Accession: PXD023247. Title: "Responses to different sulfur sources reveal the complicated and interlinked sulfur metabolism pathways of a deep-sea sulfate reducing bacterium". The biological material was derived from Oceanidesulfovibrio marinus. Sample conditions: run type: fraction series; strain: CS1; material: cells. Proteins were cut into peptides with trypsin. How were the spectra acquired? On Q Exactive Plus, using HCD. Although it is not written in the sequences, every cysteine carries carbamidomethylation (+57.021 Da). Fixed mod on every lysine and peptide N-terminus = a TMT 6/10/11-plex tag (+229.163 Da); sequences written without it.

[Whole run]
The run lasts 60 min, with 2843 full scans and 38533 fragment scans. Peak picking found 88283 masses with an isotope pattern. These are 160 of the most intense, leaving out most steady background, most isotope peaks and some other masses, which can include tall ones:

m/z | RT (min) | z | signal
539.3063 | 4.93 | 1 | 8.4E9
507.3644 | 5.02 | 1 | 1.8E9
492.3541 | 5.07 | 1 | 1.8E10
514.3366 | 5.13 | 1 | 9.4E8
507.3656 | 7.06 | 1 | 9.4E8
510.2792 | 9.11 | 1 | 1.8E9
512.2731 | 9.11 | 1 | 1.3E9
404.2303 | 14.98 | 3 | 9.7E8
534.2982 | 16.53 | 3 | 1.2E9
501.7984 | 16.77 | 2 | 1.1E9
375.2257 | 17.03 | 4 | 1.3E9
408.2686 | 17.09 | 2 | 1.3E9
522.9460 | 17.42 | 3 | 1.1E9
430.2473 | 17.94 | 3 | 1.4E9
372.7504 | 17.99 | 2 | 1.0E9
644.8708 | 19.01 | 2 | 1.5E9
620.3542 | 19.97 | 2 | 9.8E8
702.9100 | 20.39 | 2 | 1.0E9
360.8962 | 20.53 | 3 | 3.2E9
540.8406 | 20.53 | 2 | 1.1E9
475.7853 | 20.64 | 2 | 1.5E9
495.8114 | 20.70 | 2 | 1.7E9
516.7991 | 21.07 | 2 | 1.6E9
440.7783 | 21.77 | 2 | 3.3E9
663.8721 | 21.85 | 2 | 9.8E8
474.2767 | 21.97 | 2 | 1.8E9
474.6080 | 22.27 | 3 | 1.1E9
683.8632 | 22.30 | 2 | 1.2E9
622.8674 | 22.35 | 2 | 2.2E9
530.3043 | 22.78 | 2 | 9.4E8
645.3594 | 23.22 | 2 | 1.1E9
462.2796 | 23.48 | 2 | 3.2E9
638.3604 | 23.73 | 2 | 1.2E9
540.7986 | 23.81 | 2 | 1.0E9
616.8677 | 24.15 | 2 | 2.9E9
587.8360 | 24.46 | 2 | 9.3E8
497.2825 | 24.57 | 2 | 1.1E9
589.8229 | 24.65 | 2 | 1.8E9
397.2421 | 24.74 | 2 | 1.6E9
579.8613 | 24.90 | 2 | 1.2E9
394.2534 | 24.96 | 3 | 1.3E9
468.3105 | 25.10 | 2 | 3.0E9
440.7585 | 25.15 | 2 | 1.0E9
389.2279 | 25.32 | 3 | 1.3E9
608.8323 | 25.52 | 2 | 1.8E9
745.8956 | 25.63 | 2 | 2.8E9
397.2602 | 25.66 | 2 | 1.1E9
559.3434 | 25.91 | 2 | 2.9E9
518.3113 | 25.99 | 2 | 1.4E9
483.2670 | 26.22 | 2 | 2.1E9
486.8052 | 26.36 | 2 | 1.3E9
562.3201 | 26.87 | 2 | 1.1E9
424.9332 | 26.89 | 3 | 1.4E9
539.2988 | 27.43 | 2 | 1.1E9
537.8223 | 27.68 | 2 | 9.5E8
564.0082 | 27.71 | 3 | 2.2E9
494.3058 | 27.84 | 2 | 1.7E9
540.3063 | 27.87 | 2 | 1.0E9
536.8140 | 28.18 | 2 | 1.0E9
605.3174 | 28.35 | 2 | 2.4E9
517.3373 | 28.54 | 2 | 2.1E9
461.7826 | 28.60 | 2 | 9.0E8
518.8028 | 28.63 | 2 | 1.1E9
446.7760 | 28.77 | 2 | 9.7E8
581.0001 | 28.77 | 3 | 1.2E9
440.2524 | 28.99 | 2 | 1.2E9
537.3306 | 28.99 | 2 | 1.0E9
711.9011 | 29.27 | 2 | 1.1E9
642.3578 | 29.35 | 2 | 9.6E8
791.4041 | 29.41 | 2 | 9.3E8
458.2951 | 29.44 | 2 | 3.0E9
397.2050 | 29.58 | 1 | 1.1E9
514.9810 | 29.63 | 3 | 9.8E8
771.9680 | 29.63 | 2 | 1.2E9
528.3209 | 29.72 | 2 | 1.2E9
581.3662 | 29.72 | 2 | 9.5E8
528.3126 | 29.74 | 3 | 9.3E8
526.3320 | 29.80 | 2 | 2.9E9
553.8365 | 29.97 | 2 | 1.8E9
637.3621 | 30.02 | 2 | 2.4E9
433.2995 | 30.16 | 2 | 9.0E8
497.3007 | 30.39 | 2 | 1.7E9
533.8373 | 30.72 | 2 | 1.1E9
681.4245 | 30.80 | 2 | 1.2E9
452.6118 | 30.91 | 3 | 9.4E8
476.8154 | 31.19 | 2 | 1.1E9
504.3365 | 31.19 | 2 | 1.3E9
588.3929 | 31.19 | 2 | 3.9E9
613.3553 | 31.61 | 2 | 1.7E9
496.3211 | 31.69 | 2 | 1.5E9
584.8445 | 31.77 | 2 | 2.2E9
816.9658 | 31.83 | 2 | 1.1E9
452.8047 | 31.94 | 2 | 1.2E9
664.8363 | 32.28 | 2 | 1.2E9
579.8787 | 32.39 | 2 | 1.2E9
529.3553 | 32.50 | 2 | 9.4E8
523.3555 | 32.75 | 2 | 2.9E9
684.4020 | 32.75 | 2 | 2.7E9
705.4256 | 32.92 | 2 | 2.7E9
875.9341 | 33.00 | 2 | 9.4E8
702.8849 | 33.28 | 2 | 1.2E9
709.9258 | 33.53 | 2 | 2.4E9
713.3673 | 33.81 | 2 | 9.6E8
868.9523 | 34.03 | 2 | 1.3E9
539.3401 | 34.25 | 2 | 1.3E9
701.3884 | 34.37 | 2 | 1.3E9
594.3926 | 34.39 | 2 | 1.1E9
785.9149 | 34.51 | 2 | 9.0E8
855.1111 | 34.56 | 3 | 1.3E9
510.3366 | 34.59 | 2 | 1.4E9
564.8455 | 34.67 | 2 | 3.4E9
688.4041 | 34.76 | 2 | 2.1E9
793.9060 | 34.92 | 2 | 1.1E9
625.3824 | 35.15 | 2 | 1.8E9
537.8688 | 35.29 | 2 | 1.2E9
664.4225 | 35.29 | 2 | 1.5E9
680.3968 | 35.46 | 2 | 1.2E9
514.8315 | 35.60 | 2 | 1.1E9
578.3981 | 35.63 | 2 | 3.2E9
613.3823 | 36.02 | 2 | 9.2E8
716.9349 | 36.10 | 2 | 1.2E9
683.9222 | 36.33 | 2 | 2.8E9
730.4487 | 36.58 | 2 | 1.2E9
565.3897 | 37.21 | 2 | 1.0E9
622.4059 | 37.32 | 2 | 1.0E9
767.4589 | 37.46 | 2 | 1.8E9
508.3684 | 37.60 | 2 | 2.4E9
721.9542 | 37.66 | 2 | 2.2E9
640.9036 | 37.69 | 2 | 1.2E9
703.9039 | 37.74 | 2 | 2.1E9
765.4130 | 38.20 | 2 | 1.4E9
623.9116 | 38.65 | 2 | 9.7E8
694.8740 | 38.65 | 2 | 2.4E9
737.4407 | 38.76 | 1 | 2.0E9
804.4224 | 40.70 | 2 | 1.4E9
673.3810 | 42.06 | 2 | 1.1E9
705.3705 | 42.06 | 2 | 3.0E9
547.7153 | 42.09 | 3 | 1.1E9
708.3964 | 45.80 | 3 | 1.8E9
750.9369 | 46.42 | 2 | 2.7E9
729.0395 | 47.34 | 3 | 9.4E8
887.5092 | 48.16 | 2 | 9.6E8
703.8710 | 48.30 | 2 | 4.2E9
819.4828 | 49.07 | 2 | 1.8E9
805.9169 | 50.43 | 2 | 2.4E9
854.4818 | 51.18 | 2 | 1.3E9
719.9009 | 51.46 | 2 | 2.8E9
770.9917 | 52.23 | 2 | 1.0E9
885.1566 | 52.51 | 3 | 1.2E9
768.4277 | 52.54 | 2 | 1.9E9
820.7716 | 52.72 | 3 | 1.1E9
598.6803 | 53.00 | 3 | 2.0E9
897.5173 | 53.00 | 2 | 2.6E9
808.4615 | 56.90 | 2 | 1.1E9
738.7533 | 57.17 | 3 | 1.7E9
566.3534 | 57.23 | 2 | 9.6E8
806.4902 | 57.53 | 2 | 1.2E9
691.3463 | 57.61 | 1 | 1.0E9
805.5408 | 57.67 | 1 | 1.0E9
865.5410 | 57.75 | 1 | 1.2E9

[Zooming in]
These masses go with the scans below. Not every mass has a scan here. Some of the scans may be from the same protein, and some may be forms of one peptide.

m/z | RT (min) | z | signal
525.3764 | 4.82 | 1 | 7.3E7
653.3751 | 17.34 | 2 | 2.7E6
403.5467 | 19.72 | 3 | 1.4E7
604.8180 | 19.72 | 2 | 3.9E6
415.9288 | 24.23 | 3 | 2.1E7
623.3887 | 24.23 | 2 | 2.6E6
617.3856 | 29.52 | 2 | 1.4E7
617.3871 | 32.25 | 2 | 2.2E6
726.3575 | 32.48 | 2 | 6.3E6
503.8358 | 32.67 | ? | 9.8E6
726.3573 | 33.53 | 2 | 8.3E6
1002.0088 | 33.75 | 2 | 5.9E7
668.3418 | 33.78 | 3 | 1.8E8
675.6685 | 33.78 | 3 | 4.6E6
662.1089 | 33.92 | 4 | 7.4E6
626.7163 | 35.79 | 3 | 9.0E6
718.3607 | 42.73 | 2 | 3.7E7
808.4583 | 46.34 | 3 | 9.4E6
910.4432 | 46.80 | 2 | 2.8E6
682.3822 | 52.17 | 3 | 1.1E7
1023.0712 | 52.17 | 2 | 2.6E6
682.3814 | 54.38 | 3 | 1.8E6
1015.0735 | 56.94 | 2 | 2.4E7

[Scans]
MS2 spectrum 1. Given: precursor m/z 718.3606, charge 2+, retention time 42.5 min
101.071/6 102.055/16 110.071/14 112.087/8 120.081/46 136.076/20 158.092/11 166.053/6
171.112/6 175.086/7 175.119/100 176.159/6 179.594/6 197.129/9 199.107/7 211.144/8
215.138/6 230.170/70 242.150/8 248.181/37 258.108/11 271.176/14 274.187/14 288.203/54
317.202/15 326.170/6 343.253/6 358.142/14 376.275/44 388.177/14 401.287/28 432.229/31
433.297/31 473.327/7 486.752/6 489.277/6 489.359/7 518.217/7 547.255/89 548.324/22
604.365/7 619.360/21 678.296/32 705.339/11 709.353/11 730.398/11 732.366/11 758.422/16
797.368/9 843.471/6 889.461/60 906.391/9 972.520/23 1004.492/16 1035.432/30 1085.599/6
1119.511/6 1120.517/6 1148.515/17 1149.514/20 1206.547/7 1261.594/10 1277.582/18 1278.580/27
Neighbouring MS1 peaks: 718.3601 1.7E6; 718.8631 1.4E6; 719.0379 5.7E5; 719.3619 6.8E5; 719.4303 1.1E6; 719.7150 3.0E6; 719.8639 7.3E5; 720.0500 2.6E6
Candidates:
#1 SDDMPMELLR	high, 99%
Source protein: Uncharacterized protein (E8L03_05565, A0ABX6NFP7)
Interpreted peaks:
175.119	y1
547.255	b3
230.170	whole tag
889.461	y7
288.203	y2
678.296	b4
432.229	b2
1035.432	b7
401.287	y3
1149.514	b8 isotope
1148.515	b8
758.422	y6
102.055	immonium E
1004.492	y8
317.202	b1
358.142	int(PME)
271.176	y2-NH3
709.353	precursor-H2O^2
158.092	y1-NH3
1261.594	b9
906.391	b6
112.087	immonium R-NH3
1120.517	a8
1119.511	y9

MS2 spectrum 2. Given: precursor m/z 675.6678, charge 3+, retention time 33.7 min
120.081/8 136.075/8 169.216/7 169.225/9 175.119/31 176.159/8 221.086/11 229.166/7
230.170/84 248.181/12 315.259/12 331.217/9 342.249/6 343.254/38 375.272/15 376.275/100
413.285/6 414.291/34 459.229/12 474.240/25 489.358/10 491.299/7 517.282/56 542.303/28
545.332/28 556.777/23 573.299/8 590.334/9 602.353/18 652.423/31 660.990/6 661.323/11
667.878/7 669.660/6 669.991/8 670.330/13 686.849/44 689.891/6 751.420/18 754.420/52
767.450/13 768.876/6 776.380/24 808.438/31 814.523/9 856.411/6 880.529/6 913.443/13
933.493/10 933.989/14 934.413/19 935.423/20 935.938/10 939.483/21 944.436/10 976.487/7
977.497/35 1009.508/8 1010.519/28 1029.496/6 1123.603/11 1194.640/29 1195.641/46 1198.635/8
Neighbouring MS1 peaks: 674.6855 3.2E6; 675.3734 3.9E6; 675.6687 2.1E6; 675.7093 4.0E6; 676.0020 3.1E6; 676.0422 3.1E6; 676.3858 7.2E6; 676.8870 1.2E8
Candidates: no confident match

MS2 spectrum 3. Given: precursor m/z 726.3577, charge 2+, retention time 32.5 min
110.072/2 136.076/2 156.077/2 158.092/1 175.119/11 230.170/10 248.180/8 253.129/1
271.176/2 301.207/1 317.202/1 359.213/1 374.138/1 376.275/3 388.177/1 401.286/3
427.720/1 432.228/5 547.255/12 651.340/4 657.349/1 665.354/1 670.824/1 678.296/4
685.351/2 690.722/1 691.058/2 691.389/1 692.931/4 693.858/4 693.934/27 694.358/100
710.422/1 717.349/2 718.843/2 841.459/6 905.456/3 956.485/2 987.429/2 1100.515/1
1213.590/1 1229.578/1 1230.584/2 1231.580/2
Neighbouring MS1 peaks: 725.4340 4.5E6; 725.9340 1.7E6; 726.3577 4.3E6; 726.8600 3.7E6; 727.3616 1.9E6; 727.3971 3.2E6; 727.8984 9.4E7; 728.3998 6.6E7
Against scan 1, this peptide measures about 15.99 Da heavier. The peaks in common include that scan's b1, b2, b3, b4, y1 and y3. Shifted by that mass: scan 1's y7 to 905.456.
Candidates:
#1 SDDMPM(+15.99)ELLR	high, 99%
Source protein: Uncharacterized protein (E8L03_05565, A0ABX6NFP7)
Interpreted peaks:
694.358	precursor-CH4SO^2
547.255	b3
175.119	y1
230.170	whole tag
841.459	y7-CH4SO
432.228	b2
678.296	b4
401.286	y3
905.456	y7
987.429	b7-CH4SO
717.349	precursor-H2O^2
271.176	y2-NH3
956.485	y8-CH4SO
1213.590	b9-CH4SO
158.092	y1-NH3
710.422	y6-CH4SO
317.202	b1
1100.515	b8-CH4SO

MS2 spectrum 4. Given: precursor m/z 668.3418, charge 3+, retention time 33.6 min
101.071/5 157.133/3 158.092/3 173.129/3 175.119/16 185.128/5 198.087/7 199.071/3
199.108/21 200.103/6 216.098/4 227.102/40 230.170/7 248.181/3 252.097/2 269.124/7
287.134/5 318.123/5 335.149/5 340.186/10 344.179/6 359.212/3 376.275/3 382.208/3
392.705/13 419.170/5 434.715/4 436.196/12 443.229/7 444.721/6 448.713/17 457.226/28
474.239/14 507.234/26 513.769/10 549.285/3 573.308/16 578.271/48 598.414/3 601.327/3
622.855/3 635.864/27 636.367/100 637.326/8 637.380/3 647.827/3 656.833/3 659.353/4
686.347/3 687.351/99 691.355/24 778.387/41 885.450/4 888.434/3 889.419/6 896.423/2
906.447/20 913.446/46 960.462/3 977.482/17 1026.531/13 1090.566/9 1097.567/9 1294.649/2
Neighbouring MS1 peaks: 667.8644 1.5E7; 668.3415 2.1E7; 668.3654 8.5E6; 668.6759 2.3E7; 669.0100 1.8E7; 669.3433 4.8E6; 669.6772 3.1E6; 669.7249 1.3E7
Candidates:
#1 EDVNPELAQSIAATCR	high, 99%
Source protein: (4Fe-4S)-binding protein (DQK91_17285, A0A6P1ZDW0)
Interpreted peaks:
687.351	b4
578.271	y5
913.446	b6
778.387	y7
227.102	int(PE)
507.234	y4
691.355	y6
199.108	int(PE-CO)
906.447	y8
977.482	y9
175.119	y1
573.308	b3
474.239	b2
1026.531	b7
436.196	y3
340.186	int(PEL)
1090.566	y10
1097.567	b8
230.170	whole tag
269.124	int(AQS-H2O)
198.087	int(QS-H2O)
200.103	int(AQ)
889.419	y8-NH3
444.721	y8-H2O^2
335.149	y2
185.128	int(LA)
101.071	immonium Q
318.123	y2-NH3
419.170	y3-NH3
287.134	int(AQS)
216.098	int(QS)
885.450	a6
659.353	a4
888.434	y8-H2O
960.462	y9-NH3
157.133	int(LA-CO)
359.212	b1
158.092	y1-NH3
1294.649	b10-H2O
896.423	b6-NH3

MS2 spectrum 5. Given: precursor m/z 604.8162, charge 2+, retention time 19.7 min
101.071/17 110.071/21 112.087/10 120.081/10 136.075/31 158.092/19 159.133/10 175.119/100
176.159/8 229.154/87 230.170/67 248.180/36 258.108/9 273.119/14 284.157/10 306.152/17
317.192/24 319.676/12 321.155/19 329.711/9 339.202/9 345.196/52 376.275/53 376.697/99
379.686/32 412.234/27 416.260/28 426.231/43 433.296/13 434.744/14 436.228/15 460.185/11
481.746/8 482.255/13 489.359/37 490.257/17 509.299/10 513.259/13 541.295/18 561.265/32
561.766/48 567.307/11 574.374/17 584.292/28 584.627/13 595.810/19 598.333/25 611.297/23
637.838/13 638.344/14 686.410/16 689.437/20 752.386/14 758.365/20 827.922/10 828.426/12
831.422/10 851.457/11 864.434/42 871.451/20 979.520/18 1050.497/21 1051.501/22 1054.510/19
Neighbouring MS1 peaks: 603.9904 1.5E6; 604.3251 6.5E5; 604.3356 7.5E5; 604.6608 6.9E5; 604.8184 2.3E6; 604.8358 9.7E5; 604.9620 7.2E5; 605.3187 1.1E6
Candidates:
#1 DHEFLYR	high, 99%
Source protein: Aldehyde ferredoxin oxidoreductase (E8L03_10410, A0ABX6NGH0)
Interpreted peaks:
175.119	y1
230.170	whole tag
345.196	b1
864.434	y6
379.686	b4^2
136.075	immonium Y
598.333	y4
611.297	b3
110.071	immonium H
758.365	b4
871.451	b5
321.155	y2-NH3
158.092	y1-NH3
595.810	precursor-H2O^2
436.228	b5^2
482.255	b2
120.081	immonium F
112.087	immonium R-NH3

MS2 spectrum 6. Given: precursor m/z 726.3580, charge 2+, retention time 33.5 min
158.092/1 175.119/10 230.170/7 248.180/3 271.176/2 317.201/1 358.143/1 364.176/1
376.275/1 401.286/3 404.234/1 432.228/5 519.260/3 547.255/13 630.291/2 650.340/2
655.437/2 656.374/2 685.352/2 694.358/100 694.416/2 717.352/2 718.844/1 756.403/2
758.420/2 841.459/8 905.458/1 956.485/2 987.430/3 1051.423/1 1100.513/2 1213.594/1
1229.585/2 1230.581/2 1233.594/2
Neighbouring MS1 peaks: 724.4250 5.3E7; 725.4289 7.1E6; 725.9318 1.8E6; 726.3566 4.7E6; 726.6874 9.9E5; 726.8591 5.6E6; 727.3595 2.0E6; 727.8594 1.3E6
Same precursor as scan 3. A modification may sit on another residue here, which would move the fragments between the two sites. Recurring here: that scan's b1, b2, b3, y1, y3 and y7.
Candidates:
#1 SDDM(+15.99)PMELLR	fairly high, 90%
#2 SDDMPM(+15.99)ELLR	very low, 10%
Source protein: Uncharacterized protein (E8L03_05565, A0ABX6NFP7)
Interpreted peaks for the leading candidate:
694.358	precursor-CH4SO^2
547.255	b3
175.119	y1
841.459	y7-CH4SO
230.170	whole tag
432.228	b2
519.260	a3
401.286	y3
987.430	b7-CH4SO
717.352	precursor-H2O^2
956.485	y8-CH4SO
271.176	y2-NH3
758.420	y6
630.291	b4-CH4SO
1100.513	b8-CH4SO
404.234	a2
905.458	y7
317.201	b1
158.092	y1-NH3
358.143	int(PME)
1051.423	b7
1213.594	b9-CH4SO

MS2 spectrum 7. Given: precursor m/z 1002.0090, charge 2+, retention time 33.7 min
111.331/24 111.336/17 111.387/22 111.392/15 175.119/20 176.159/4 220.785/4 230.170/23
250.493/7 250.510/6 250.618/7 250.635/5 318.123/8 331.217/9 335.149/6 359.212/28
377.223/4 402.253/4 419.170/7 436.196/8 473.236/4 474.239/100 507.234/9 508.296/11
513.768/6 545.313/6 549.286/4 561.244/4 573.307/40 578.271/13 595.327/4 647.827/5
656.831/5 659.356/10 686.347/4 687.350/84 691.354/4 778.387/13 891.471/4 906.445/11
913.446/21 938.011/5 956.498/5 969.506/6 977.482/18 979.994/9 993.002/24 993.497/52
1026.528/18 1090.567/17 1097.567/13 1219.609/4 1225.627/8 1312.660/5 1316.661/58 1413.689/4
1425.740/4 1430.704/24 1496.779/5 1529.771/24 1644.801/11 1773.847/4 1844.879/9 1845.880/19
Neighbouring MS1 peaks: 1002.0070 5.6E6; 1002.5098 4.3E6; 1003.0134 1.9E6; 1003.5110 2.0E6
The same neutral mass as scan 4, in a different charge state and at about the same time. Recurring here: that scan's y3, y4, y5, y6, y7, y8, y9 and y10.
Candidates:
#1 EDVNPELAQSIAATCR	high, 99%
Source protein: (4Fe-4S)-binding protein (DQK91_17285, A0A6P1ZDW0)
Interpreted peaks:
474.239	b2
687.350	b4
1316.661	y12
993.497	precursor-NH3^2
573.307	b3
359.212	b1
1529.771	y14
993.002	precursor-H2O^2
1430.704	y13
230.170	whole tag
913.446	b6
175.119	y1
977.482	y9
1026.528	b7
1090.567	y10
578.271	y5
1097.567	b8
778.387	y7
906.445	y8
1644.801	y15
659.356	a4
507.234	y4
331.217	a1
318.123	y2-NH3
436.196	y3
1225.627	b9
419.170	y3-NH3
335.149	y2
545.313	a3
1496.779	b12
1312.660	b10
1425.740	b11
691.354	y6
1219.609	y11
561.244	y5-NH3
1413.689	y13-NH3

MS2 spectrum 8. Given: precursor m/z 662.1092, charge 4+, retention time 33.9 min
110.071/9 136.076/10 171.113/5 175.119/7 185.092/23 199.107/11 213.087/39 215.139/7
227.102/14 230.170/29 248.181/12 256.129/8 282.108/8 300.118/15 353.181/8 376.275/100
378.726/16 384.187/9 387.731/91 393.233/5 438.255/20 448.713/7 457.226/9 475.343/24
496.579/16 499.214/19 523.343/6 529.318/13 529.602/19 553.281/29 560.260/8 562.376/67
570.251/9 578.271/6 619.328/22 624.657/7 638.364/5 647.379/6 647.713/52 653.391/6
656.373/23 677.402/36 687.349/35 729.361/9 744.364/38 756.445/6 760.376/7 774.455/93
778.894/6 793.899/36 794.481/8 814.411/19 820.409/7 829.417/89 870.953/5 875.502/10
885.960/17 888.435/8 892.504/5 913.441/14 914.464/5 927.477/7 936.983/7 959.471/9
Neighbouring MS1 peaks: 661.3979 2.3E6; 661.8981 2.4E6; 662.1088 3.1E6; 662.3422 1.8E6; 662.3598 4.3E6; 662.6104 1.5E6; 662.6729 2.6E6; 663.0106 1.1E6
Candidates:
#1 EDVNPELAQSIAATCRERK	low, 60%
Source protein: (4Fe-4S)-binding protein (DQK91_17285, A0A6P1ZDW0), if the peptide is right
Interpreted peaks:
376.275	y1
687.349	b4
230.170	whole tag
913.441	b6

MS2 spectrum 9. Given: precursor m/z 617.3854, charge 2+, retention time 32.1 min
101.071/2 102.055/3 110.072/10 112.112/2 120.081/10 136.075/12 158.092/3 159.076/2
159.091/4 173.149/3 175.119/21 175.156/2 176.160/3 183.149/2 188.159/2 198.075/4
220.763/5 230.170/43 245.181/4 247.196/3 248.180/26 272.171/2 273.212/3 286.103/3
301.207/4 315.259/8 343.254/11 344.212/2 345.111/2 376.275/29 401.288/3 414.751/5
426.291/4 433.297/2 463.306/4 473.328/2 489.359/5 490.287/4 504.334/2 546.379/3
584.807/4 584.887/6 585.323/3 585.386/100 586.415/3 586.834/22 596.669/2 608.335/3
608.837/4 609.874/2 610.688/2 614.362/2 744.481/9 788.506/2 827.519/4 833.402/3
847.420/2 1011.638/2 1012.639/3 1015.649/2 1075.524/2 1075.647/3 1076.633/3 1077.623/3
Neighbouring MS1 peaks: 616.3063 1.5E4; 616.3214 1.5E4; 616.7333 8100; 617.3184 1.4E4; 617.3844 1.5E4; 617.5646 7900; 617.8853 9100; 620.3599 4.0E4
Candidates:
#1 LM(+15.99)PTGIK	fairly high, 90%
Source protein: Uncharacterized protein (E8L03_05565, A0ABX6NFP7)
Interpreted peaks:
585.386	precursor-CH4SO^2
230.170	whole tag
376.275	y1
343.254	b1
744.481	y5
315.259	a1
489.359	y2
827.519	y6-CH4SO
490.287	b2
426.291	b2-CH4SO
546.379	y3

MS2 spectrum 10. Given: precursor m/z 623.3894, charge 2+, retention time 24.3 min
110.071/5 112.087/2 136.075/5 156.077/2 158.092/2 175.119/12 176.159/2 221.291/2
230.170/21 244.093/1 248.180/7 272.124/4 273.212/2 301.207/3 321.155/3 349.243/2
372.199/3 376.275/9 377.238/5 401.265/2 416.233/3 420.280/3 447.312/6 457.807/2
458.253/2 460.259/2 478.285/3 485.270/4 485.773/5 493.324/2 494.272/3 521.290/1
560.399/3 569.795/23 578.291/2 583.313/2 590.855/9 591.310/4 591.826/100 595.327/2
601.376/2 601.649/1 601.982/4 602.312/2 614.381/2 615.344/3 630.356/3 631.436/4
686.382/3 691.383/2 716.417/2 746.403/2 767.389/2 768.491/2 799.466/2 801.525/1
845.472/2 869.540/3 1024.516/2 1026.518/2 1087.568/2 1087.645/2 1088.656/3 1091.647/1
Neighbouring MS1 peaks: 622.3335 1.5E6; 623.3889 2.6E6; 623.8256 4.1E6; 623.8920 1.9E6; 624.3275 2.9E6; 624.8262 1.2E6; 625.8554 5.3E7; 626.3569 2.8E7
Candidates:
#1 FTHALAK	high, 99%
Source protein: Uncharacterized protein (E8L03_05565, A0ABX6NFP7)
Interpreted peaks:
230.170	whole tag
376.275	y1
447.312	y2
377.238	b1
110.071	immonium H
631.436	y4
560.399	y3
869.540	y6
615.344	b3
478.285	b2
686.382	b4
768.491	y5
349.243	a1
799.466	b5
614.381	precursor-H2O^2

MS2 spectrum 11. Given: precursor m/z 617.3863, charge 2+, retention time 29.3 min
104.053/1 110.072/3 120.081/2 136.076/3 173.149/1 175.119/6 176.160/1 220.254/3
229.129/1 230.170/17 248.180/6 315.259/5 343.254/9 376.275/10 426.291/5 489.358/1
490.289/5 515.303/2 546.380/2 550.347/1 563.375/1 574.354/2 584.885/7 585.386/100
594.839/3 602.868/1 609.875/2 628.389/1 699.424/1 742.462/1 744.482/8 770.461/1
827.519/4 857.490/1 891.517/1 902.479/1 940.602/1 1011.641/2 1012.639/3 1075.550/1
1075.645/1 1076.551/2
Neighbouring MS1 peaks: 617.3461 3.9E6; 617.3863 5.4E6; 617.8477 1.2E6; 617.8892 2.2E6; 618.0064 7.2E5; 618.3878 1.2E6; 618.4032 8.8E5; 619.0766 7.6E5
Same precursor as scan 9, but 3 min earlier. The peaks in common include scan 9's b1, b2, y1, y2, y3 and y5.
Candidates:
#1 LM(+15.99)PTGIK	high, 99%
Source protein: Uncharacterized protein (E8L03_05565, A0ABX6NFP7)
Interpreted peaks:
585.386	precursor-CH4SO^2
230.170	whole tag
376.275	y1
343.254	b1
744.482	y5
490.289	b2
426.291	b2-CH4SO
315.259	a1
827.519	y6-CH4SO
546.380	y3
489.358	y2
104.053	immonium M
891.517	y6
Probable co-eluting peptide: GVELAASMAR, charge 2, m/z 617.35; its peaks: y1 175.119, b3 515.303, b4 628.389, b5 699.424, b6 770.461, b7 857.490

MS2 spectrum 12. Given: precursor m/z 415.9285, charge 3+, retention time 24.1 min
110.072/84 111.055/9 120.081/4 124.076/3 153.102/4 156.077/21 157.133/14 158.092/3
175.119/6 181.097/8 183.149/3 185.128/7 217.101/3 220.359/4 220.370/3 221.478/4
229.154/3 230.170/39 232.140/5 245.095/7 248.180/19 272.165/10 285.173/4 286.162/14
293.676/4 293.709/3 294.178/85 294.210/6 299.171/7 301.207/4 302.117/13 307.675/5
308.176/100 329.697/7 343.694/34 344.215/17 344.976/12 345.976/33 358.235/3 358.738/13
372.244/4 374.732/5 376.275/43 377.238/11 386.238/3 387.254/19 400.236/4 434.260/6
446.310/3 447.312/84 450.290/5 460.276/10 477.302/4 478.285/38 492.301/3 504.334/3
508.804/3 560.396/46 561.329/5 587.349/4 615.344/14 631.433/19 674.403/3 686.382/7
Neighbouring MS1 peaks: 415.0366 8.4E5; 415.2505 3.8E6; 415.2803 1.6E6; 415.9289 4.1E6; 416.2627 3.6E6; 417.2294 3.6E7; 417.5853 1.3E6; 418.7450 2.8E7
The same neutral mass as scan 10, at another charge and at about the same time. The peaks in common include that scan's b1, b2, b3, b4, y1, y2, y3 and y4.
Candidates:
#1 FTHALAK	high, 99%
Source protein: Uncharacterized protein (E8L03_05565, A0ABX6NFP7)
Interpreted peaks:
308.176	b3^2
447.312	y2
110.072	immonium H
560.396	y3
376.275	y1
230.170	whole tag
478.285	b2
343.694	b4^2
631.433	y4
157.133	int(AL-CO)
615.344	b3
377.238	b1
460.276	b2-H2O
299.171	b3-H2O^2
686.382	b4
185.128	int(AL)
450.290	a2
587.349	a3
120.081	immonium F
400.236	b5^2

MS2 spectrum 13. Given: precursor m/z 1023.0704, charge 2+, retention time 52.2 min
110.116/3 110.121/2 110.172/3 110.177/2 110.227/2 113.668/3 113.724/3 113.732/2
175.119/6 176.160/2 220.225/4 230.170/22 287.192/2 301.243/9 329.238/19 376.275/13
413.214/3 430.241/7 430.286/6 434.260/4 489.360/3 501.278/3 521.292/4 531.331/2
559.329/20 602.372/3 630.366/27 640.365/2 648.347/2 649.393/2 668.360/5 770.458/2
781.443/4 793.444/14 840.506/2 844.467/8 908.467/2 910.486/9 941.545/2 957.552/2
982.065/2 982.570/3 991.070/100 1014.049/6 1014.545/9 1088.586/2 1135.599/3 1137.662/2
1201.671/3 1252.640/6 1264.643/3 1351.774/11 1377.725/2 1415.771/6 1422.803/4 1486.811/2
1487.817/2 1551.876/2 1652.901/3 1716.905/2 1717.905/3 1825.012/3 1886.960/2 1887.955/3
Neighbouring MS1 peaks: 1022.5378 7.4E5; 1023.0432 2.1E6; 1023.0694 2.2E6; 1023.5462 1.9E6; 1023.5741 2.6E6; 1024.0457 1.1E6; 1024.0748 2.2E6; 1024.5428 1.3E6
Candidates:
#1 VTEAPLTM(+15.99)LPVFAPSAR	high, 99%
Source protein: Uncharacterized protein (E8L03_05565, A0ABX6NFP7)
Interpreted peaks:
991.070	precursor-CH4SO^2
630.366	b4
230.170	whole tag
559.329	b3
329.238	b1
1351.774	y13-CH4SO
301.243	a1
844.467	y8
430.241	y4
430.286	b2
1415.771	y13
175.119	y1
1422.803	y14-CH4SO
501.278	y5
1652.901	y16-CH4SO
413.214	y4-NH3
1201.671	b9
1717.905	y16 isotope
602.372	a4
840.506	b6
1716.905	y16
531.331	a3
1487.817	y14 isotope
1486.811	y14
941.545	b7
1088.586	b8
957.552	y9
648.347	y6
Probable co-eluting peptide: GFSFLEINDGSCLK, charge 2, m/z 1023.04; its peaks: y1 376.275, b2 434.260, y2 489.360, b3 521.292, y3 649.393, b4 668.360, b5 781.443, y5 793.444, y6 908.467, b6 910.486, y8 1135.599, b9 1252.640, y9 1264.643, y10 1377.725

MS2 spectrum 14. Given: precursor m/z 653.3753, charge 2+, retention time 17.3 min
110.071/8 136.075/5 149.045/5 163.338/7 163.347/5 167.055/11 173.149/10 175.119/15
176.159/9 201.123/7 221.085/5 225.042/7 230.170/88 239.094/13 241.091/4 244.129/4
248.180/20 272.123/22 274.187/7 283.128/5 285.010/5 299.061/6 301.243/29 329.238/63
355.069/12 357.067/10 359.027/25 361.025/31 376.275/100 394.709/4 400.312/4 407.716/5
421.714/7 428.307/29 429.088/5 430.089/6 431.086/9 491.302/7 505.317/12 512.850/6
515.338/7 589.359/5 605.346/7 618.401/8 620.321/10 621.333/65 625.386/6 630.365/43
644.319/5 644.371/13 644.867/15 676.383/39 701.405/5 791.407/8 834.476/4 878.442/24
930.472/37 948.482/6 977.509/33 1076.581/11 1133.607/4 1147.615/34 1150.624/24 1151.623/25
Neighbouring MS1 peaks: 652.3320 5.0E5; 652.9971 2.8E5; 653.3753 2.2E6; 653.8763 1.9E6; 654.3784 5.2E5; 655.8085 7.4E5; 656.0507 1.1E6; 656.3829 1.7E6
Candidates:
#1 VVSDANDK	high, 99%
Source protein: Small ribosomal subunit protein uS17 (rpsQ, A0A6P1ZH15)
Interpreted peaks:
376.275	y1
230.170	whole tag
329.238	b1
630.365	b4
676.383	y4
930.472	b7
977.509	y7
428.307	b2
301.243	a1
878.442	y6
644.867	precursor-NH3^2
644.371	precursor-H2O^2
791.407	y5
515.338	b3
605.346	y3
491.302	y2
701.405	b5
400.312	a2

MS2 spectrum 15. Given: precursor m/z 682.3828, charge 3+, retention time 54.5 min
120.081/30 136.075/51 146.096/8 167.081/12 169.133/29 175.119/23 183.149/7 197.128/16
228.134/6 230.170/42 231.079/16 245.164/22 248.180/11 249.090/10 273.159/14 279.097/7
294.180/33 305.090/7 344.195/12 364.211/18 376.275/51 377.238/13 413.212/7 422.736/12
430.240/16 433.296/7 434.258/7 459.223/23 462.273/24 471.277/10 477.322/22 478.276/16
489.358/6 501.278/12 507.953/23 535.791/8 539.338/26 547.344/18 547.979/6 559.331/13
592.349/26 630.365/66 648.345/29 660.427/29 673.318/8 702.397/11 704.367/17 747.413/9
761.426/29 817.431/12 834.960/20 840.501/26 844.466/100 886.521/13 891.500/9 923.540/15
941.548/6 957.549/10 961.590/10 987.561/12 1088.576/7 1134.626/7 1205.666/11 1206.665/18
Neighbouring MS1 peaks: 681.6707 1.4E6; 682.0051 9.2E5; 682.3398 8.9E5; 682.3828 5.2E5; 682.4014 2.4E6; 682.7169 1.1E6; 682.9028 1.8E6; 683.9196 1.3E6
The same neutral mass as scan 13, at another charge, but 2 min later. Shared peaks include scan 13's b7, b8, y1, y4, y5, y6, y8 and y9.
Candidates:
#1 VTEAPLTM(+15.99)LPVFAPSAR	high, 99%
Source protein: Uncharacterized protein (E8L03_05565, A0ABX6NFP7)
Interpreted peaks:
844.466	y8
630.365	b4
230.170	whole tag
120.081	immonium F
648.345	y6
840.501	b6
459.223	int(PLTM(+15.99))
175.119	y1
430.240	y4
923.540	b7-H2O
559.331	b3
344.195	int(PVF)
501.278	y5
422.736	y8^2
957.549	y9
747.413	y7
1088.576	b8
413.212	y4-NH3
941.548	b7
Probable co-eluting peptide: FGLIPEFVGR, charge 2, m/z 682.40; its peaks: b2 434.258, y4 478.276, b3 547.344, b4 660.427, y6 704.367, b6 886.521, y9 987.561

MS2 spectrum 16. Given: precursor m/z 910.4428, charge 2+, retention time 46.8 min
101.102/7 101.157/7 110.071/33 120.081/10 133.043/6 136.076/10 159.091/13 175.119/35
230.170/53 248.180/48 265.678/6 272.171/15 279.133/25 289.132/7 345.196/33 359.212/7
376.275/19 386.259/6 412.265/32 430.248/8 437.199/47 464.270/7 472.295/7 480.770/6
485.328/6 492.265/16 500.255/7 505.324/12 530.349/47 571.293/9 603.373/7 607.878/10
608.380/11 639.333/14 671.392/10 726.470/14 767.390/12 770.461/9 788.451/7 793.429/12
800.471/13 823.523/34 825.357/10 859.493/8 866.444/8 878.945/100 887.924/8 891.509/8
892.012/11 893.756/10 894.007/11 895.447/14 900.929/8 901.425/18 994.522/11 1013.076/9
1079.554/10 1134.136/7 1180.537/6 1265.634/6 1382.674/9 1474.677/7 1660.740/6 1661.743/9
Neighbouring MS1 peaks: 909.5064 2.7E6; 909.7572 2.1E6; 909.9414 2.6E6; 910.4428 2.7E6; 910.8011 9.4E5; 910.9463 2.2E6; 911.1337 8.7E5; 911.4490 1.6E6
Candidates:
#1 DFFQQVTATDMMR at M+1	high, 99%
Source protein: Aldehyde ferredoxin oxidoreductase (E8L03_10410, A0ABX6NGH0)
Interpreted peaks:
230.170	whole tag
437.199	y3
175.119	y1
345.196	b1
901.425	precursor-NH3^2
492.265	b2
639.333	b3
895.447	b5
767.390	b4
994.522	b6
825.357	y7
120.081	immonium F
1382.674	b10
900.929	precursor-H2O^2
1474.677	y12
464.270	a2
289.132	y2-NH3
1180.537	y10

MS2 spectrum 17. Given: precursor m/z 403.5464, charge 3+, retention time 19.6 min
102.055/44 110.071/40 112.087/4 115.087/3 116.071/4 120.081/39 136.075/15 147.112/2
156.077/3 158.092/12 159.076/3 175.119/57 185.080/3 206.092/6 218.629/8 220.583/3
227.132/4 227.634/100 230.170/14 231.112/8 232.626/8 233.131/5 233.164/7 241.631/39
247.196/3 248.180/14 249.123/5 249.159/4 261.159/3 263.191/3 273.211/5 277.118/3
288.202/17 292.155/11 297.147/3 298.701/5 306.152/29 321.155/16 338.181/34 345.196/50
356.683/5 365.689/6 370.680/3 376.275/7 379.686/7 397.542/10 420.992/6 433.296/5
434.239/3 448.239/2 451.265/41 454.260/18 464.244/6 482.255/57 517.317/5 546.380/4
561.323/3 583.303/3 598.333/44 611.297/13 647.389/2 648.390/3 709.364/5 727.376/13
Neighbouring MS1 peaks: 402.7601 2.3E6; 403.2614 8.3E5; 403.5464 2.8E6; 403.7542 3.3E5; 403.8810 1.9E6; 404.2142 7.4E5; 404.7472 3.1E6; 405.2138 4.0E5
The same neutral mass as scan 5, in a different charge state and at about the same time. Shared peaks include that scan's b1, b2, b3, b4^2, y1 and y4.
Candidates:
#1 DHEFLYR	high, 99%
Source protein: Aldehyde ferredoxin oxidoreductase (E8L03_10410, A0ABX6NGH0)
Interpreted peaks:
175.119	y1
482.255	b2
345.196	b1
102.055	immonium E
598.333	y4
451.265	y3
110.071	immonium H
241.631	b2^2
120.081	immonium F
338.181	y2
306.152	b3^2
454.260	a2
321.155	y2-NH3
136.075	immonium Y
230.170	whole tag
727.376	y5
611.297	b3
158.092	y1-NH3
397.542	precursor-H2O^3
232.626	b2-H2O^2
379.686	b4^2
233.164	int(FL-CO)
464.244	b2-H2O
249.123	int(EF-CO)
709.364	y5-H2O
112.087	immonium R-NH3
434.239	y3-NH3
261.159	int(FL)
277.118	int(EF)
583.303	a3
370.680	b4-H2O^2
297.147	b3-H2O^2

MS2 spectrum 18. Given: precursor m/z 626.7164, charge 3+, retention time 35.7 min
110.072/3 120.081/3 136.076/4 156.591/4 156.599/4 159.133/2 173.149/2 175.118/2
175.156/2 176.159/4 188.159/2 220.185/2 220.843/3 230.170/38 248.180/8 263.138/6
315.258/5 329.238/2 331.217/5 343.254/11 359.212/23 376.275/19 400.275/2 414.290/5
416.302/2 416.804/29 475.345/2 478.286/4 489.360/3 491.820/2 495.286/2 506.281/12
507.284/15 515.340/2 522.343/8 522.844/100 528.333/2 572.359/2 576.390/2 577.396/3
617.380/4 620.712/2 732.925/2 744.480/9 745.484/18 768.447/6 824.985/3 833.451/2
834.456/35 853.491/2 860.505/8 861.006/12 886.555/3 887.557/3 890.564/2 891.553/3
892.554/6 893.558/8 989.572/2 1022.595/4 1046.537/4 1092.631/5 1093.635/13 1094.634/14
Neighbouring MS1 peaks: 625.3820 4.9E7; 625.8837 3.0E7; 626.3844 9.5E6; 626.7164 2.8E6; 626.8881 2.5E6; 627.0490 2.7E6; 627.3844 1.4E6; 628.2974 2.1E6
Candidates:
#1 IATGFDPDKVK	high, 99%
Source protein: Aldehyde ferredoxin oxidoreductase (E8L03_10410, A0ABX6NGH0)
Interpreted peaks:
522.844	y5^2
230.170	whole tag
834.456	b6
416.804	y3^2
376.275	y1
343.254	b1
768.447	y10^2
414.290	b2
315.258	a1
1046.537	b8
120.081	immonium F
515.340	b3
620.712	precursor-H2O^3
572.359	b4
732.925	y9^2
475.345	y2

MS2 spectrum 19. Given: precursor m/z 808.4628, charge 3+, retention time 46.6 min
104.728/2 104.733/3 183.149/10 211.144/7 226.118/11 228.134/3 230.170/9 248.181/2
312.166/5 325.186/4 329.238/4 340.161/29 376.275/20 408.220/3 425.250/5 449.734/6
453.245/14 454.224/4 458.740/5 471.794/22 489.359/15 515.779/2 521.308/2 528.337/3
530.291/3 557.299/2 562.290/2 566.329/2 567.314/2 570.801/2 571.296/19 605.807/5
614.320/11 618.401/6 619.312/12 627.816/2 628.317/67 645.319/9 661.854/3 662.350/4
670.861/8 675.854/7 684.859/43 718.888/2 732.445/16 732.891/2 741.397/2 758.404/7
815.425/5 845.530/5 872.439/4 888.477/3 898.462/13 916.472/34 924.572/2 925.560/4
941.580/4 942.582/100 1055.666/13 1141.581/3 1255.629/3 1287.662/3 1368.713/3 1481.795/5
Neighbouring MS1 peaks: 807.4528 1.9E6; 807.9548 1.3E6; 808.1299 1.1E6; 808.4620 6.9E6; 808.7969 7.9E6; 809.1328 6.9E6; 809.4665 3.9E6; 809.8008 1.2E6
Candidates:
#1 YHDLGTPQNIIPLNELK	high, 99%
Source protein: Aldehyde ferredoxin oxidoreductase (E8L03_10410, A0ABX6NGH0)
Interpreted peaks:
942.582	y6
628.317	b9^2
684.859	b10^2
916.472	b6
340.161	int(PQN)
471.794	y6^2
376.275	y1
571.296	b8^2
732.445	y4
489.359	y2
453.245	int(PQNI)
1055.666	y7
898.462	b6-H2O
619.312	b9-H2O^2
226.118	int(PQ)
183.149	int(IP-CO)
645.319	b3
230.170	whole tag
758.404	b4
211.144	int(IP)
675.854	b10-H2O^2
618.401	y3
449.734	b6-H2O^2
1481.795	b11
845.530	y5
458.740	b6^2
815.425	b5
925.560	y6-NH3
325.186	int(PLN)
528.337	y7^2
1255.629	b9
1368.713	b10
888.477	a6
228.134	int(NI)
1141.581	b8
408.220	b5^2
530.291	b2
562.290	b8-H2O^2
566.329	int(PQNII)
732.891	b11-NH3^2
924.572	y6-H2O
567.314	int(PLNEL)
741.397	b11^2

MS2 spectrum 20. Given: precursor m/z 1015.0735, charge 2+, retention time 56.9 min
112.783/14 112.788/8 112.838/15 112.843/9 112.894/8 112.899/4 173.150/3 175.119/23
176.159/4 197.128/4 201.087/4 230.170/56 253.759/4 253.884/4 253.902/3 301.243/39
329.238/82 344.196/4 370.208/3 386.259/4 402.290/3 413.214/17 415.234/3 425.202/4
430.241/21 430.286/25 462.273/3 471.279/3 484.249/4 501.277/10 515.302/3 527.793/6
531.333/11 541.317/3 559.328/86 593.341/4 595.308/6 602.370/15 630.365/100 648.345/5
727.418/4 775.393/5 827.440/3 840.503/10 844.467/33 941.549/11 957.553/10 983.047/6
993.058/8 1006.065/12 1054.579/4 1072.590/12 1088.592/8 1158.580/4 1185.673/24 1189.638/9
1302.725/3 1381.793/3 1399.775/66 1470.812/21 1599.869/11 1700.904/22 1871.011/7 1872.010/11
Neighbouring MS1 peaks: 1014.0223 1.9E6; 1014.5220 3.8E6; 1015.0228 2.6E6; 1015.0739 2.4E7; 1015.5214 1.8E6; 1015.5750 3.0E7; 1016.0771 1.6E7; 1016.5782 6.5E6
Compared with scan 13, this peptide measures about 15.99 Da lighter. Shared peaks include that scan's b6, b7, y1, y4, y5, y6, y8 and y9. Moved by the same mass: that scan's b8 to 1072.590, b9 to 1185.673, y13 to 1399.775, y14 to 1470.812, y16 to 1700.904.
Candidates:
#1 VTEAPLTMLPVFAPSAR	high, 99%
Source protein: Uncharacterized protein (E8L03_05565, A0ABX6NFP7)
Interpreted peaks:
630.365	b4
559.328	b3
329.238	b1
1399.775	y13
230.170	whole tag
301.243	a1
844.467	y8
430.286	b2
1185.673	b9
175.119	y1
1700.904	y16
1470.812	y14
430.241	y4
413.214	y4-NH3
602.370	a4
1006.065	precursor-H2O^2
1072.590	b8
531.333	a3
1599.869	y15
941.549	b7
501.277	y5
957.553	y9
840.503	b6
1189.638	y11
1088.592	y10
648.345	y6
1054.579	b8-H2O
344.196	int(PVF)
727.418	b5
484.249	y5-NH3
197.128	int(PV)
201.087	int(EA)
541.317	b3-H2O
1381.793	b11
415.234	int(PVFA)
827.440	y8-NH3
1302.725	y12
402.290	a2

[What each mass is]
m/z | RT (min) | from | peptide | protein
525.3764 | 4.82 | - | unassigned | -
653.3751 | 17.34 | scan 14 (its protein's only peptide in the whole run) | VVSDANDK | rpsQ (rests on one peptide)
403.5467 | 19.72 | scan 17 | DHEFLYR | Aldehyde ferredoxin oxidoreductase (A0ABX6NGH0)
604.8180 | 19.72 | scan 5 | DHEFLYR | Aldehyde ferredoxin oxidoreductase (A0ABX6NGH0)
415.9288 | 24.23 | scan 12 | FTHALAK | Uncharacterized protein (A0ABX6NFP7)
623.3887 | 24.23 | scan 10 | FTHALAK | Uncharacterized protein (A0ABX6NFP7)
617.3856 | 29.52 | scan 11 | LM(+15.99)PTGIK | Uncharacterized protein (A0ABX6NFP7)
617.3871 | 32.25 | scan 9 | LM(+15.99)PTGIK | Uncharacterized protein (A0ABX6NFP7)
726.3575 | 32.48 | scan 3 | SDDMPM(+15.99)ELLR | Uncharacterized protein (A0ABX6NFP7)
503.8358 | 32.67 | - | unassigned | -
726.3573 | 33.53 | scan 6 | SDDM(+15.99)PMELLR (site uncertain) | Uncharacterized protein (A0ABX6NFP7)
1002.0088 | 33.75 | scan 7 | EDVNPELAQSIAATCR | (4Fe-4S)-binding protein (A0A6P1ZDW0)
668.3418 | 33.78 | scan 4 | EDVNPELAQSIAATCR | (4Fe-4S)-binding protein (A0A6P1ZDW0)
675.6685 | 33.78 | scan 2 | unassigned | -
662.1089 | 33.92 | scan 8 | EDVNPELAQSIAATCRERK (uncertain) | (4Fe-4S)-binding protein (A0A6P1ZDW0), if the peptide is right
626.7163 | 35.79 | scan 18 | IATGFDPDKVK | Aldehyde ferredoxin oxidoreductase (A0ABX6NGH0)
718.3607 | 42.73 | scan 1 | SDDMPMELLR | Uncharacterized protein (A0ABX6NFP7)
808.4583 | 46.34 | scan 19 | YHDLGTPQNIIPLNELK | Aldehyde ferredoxin oxidoreductase (A0ABX6NGH0)
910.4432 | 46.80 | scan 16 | DFFQQVTATDMMR at M+1 | Aldehyde ferredoxin oxidoreductase (A0ABX6NGH0)
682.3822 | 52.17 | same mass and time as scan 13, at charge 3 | VTEAPLTM(+15.99)LPVFAPSAR | Uncharacterized protein (A0ABX6NFP7)
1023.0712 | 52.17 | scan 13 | VTEAPLTM(+15.99)LPVFAPSAR | Uncharacterized protein (A0ABX6NFP7)
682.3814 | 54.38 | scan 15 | VTEAPLTM(+15.99)LPVFAPSAR | Uncharacterized protein (A0ABX6NFP7)
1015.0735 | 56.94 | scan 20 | VTEAPLTMLPVFAPSAR | Uncharacterized protein (A0ABX6NFP7)

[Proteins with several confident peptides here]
- Scans 1, 3, 6, 9, 10, 11, 12, 13, 15 and 20: 4 peptides of Uncharacterized protein (E8L03_05565, A0ABX6NFP7). These scans cover residues 97-106 and 185-215 of its 311 residues.
- Scans 5, 16, 17, 18 and 19: 4 peptides of Aldehyde ferredoxin oxidoreductase (E8L03_10410, A0ABX6NGH0). These scans cover residues 225-237, 239-255, 309-315 and 536-546 of its 583 residues.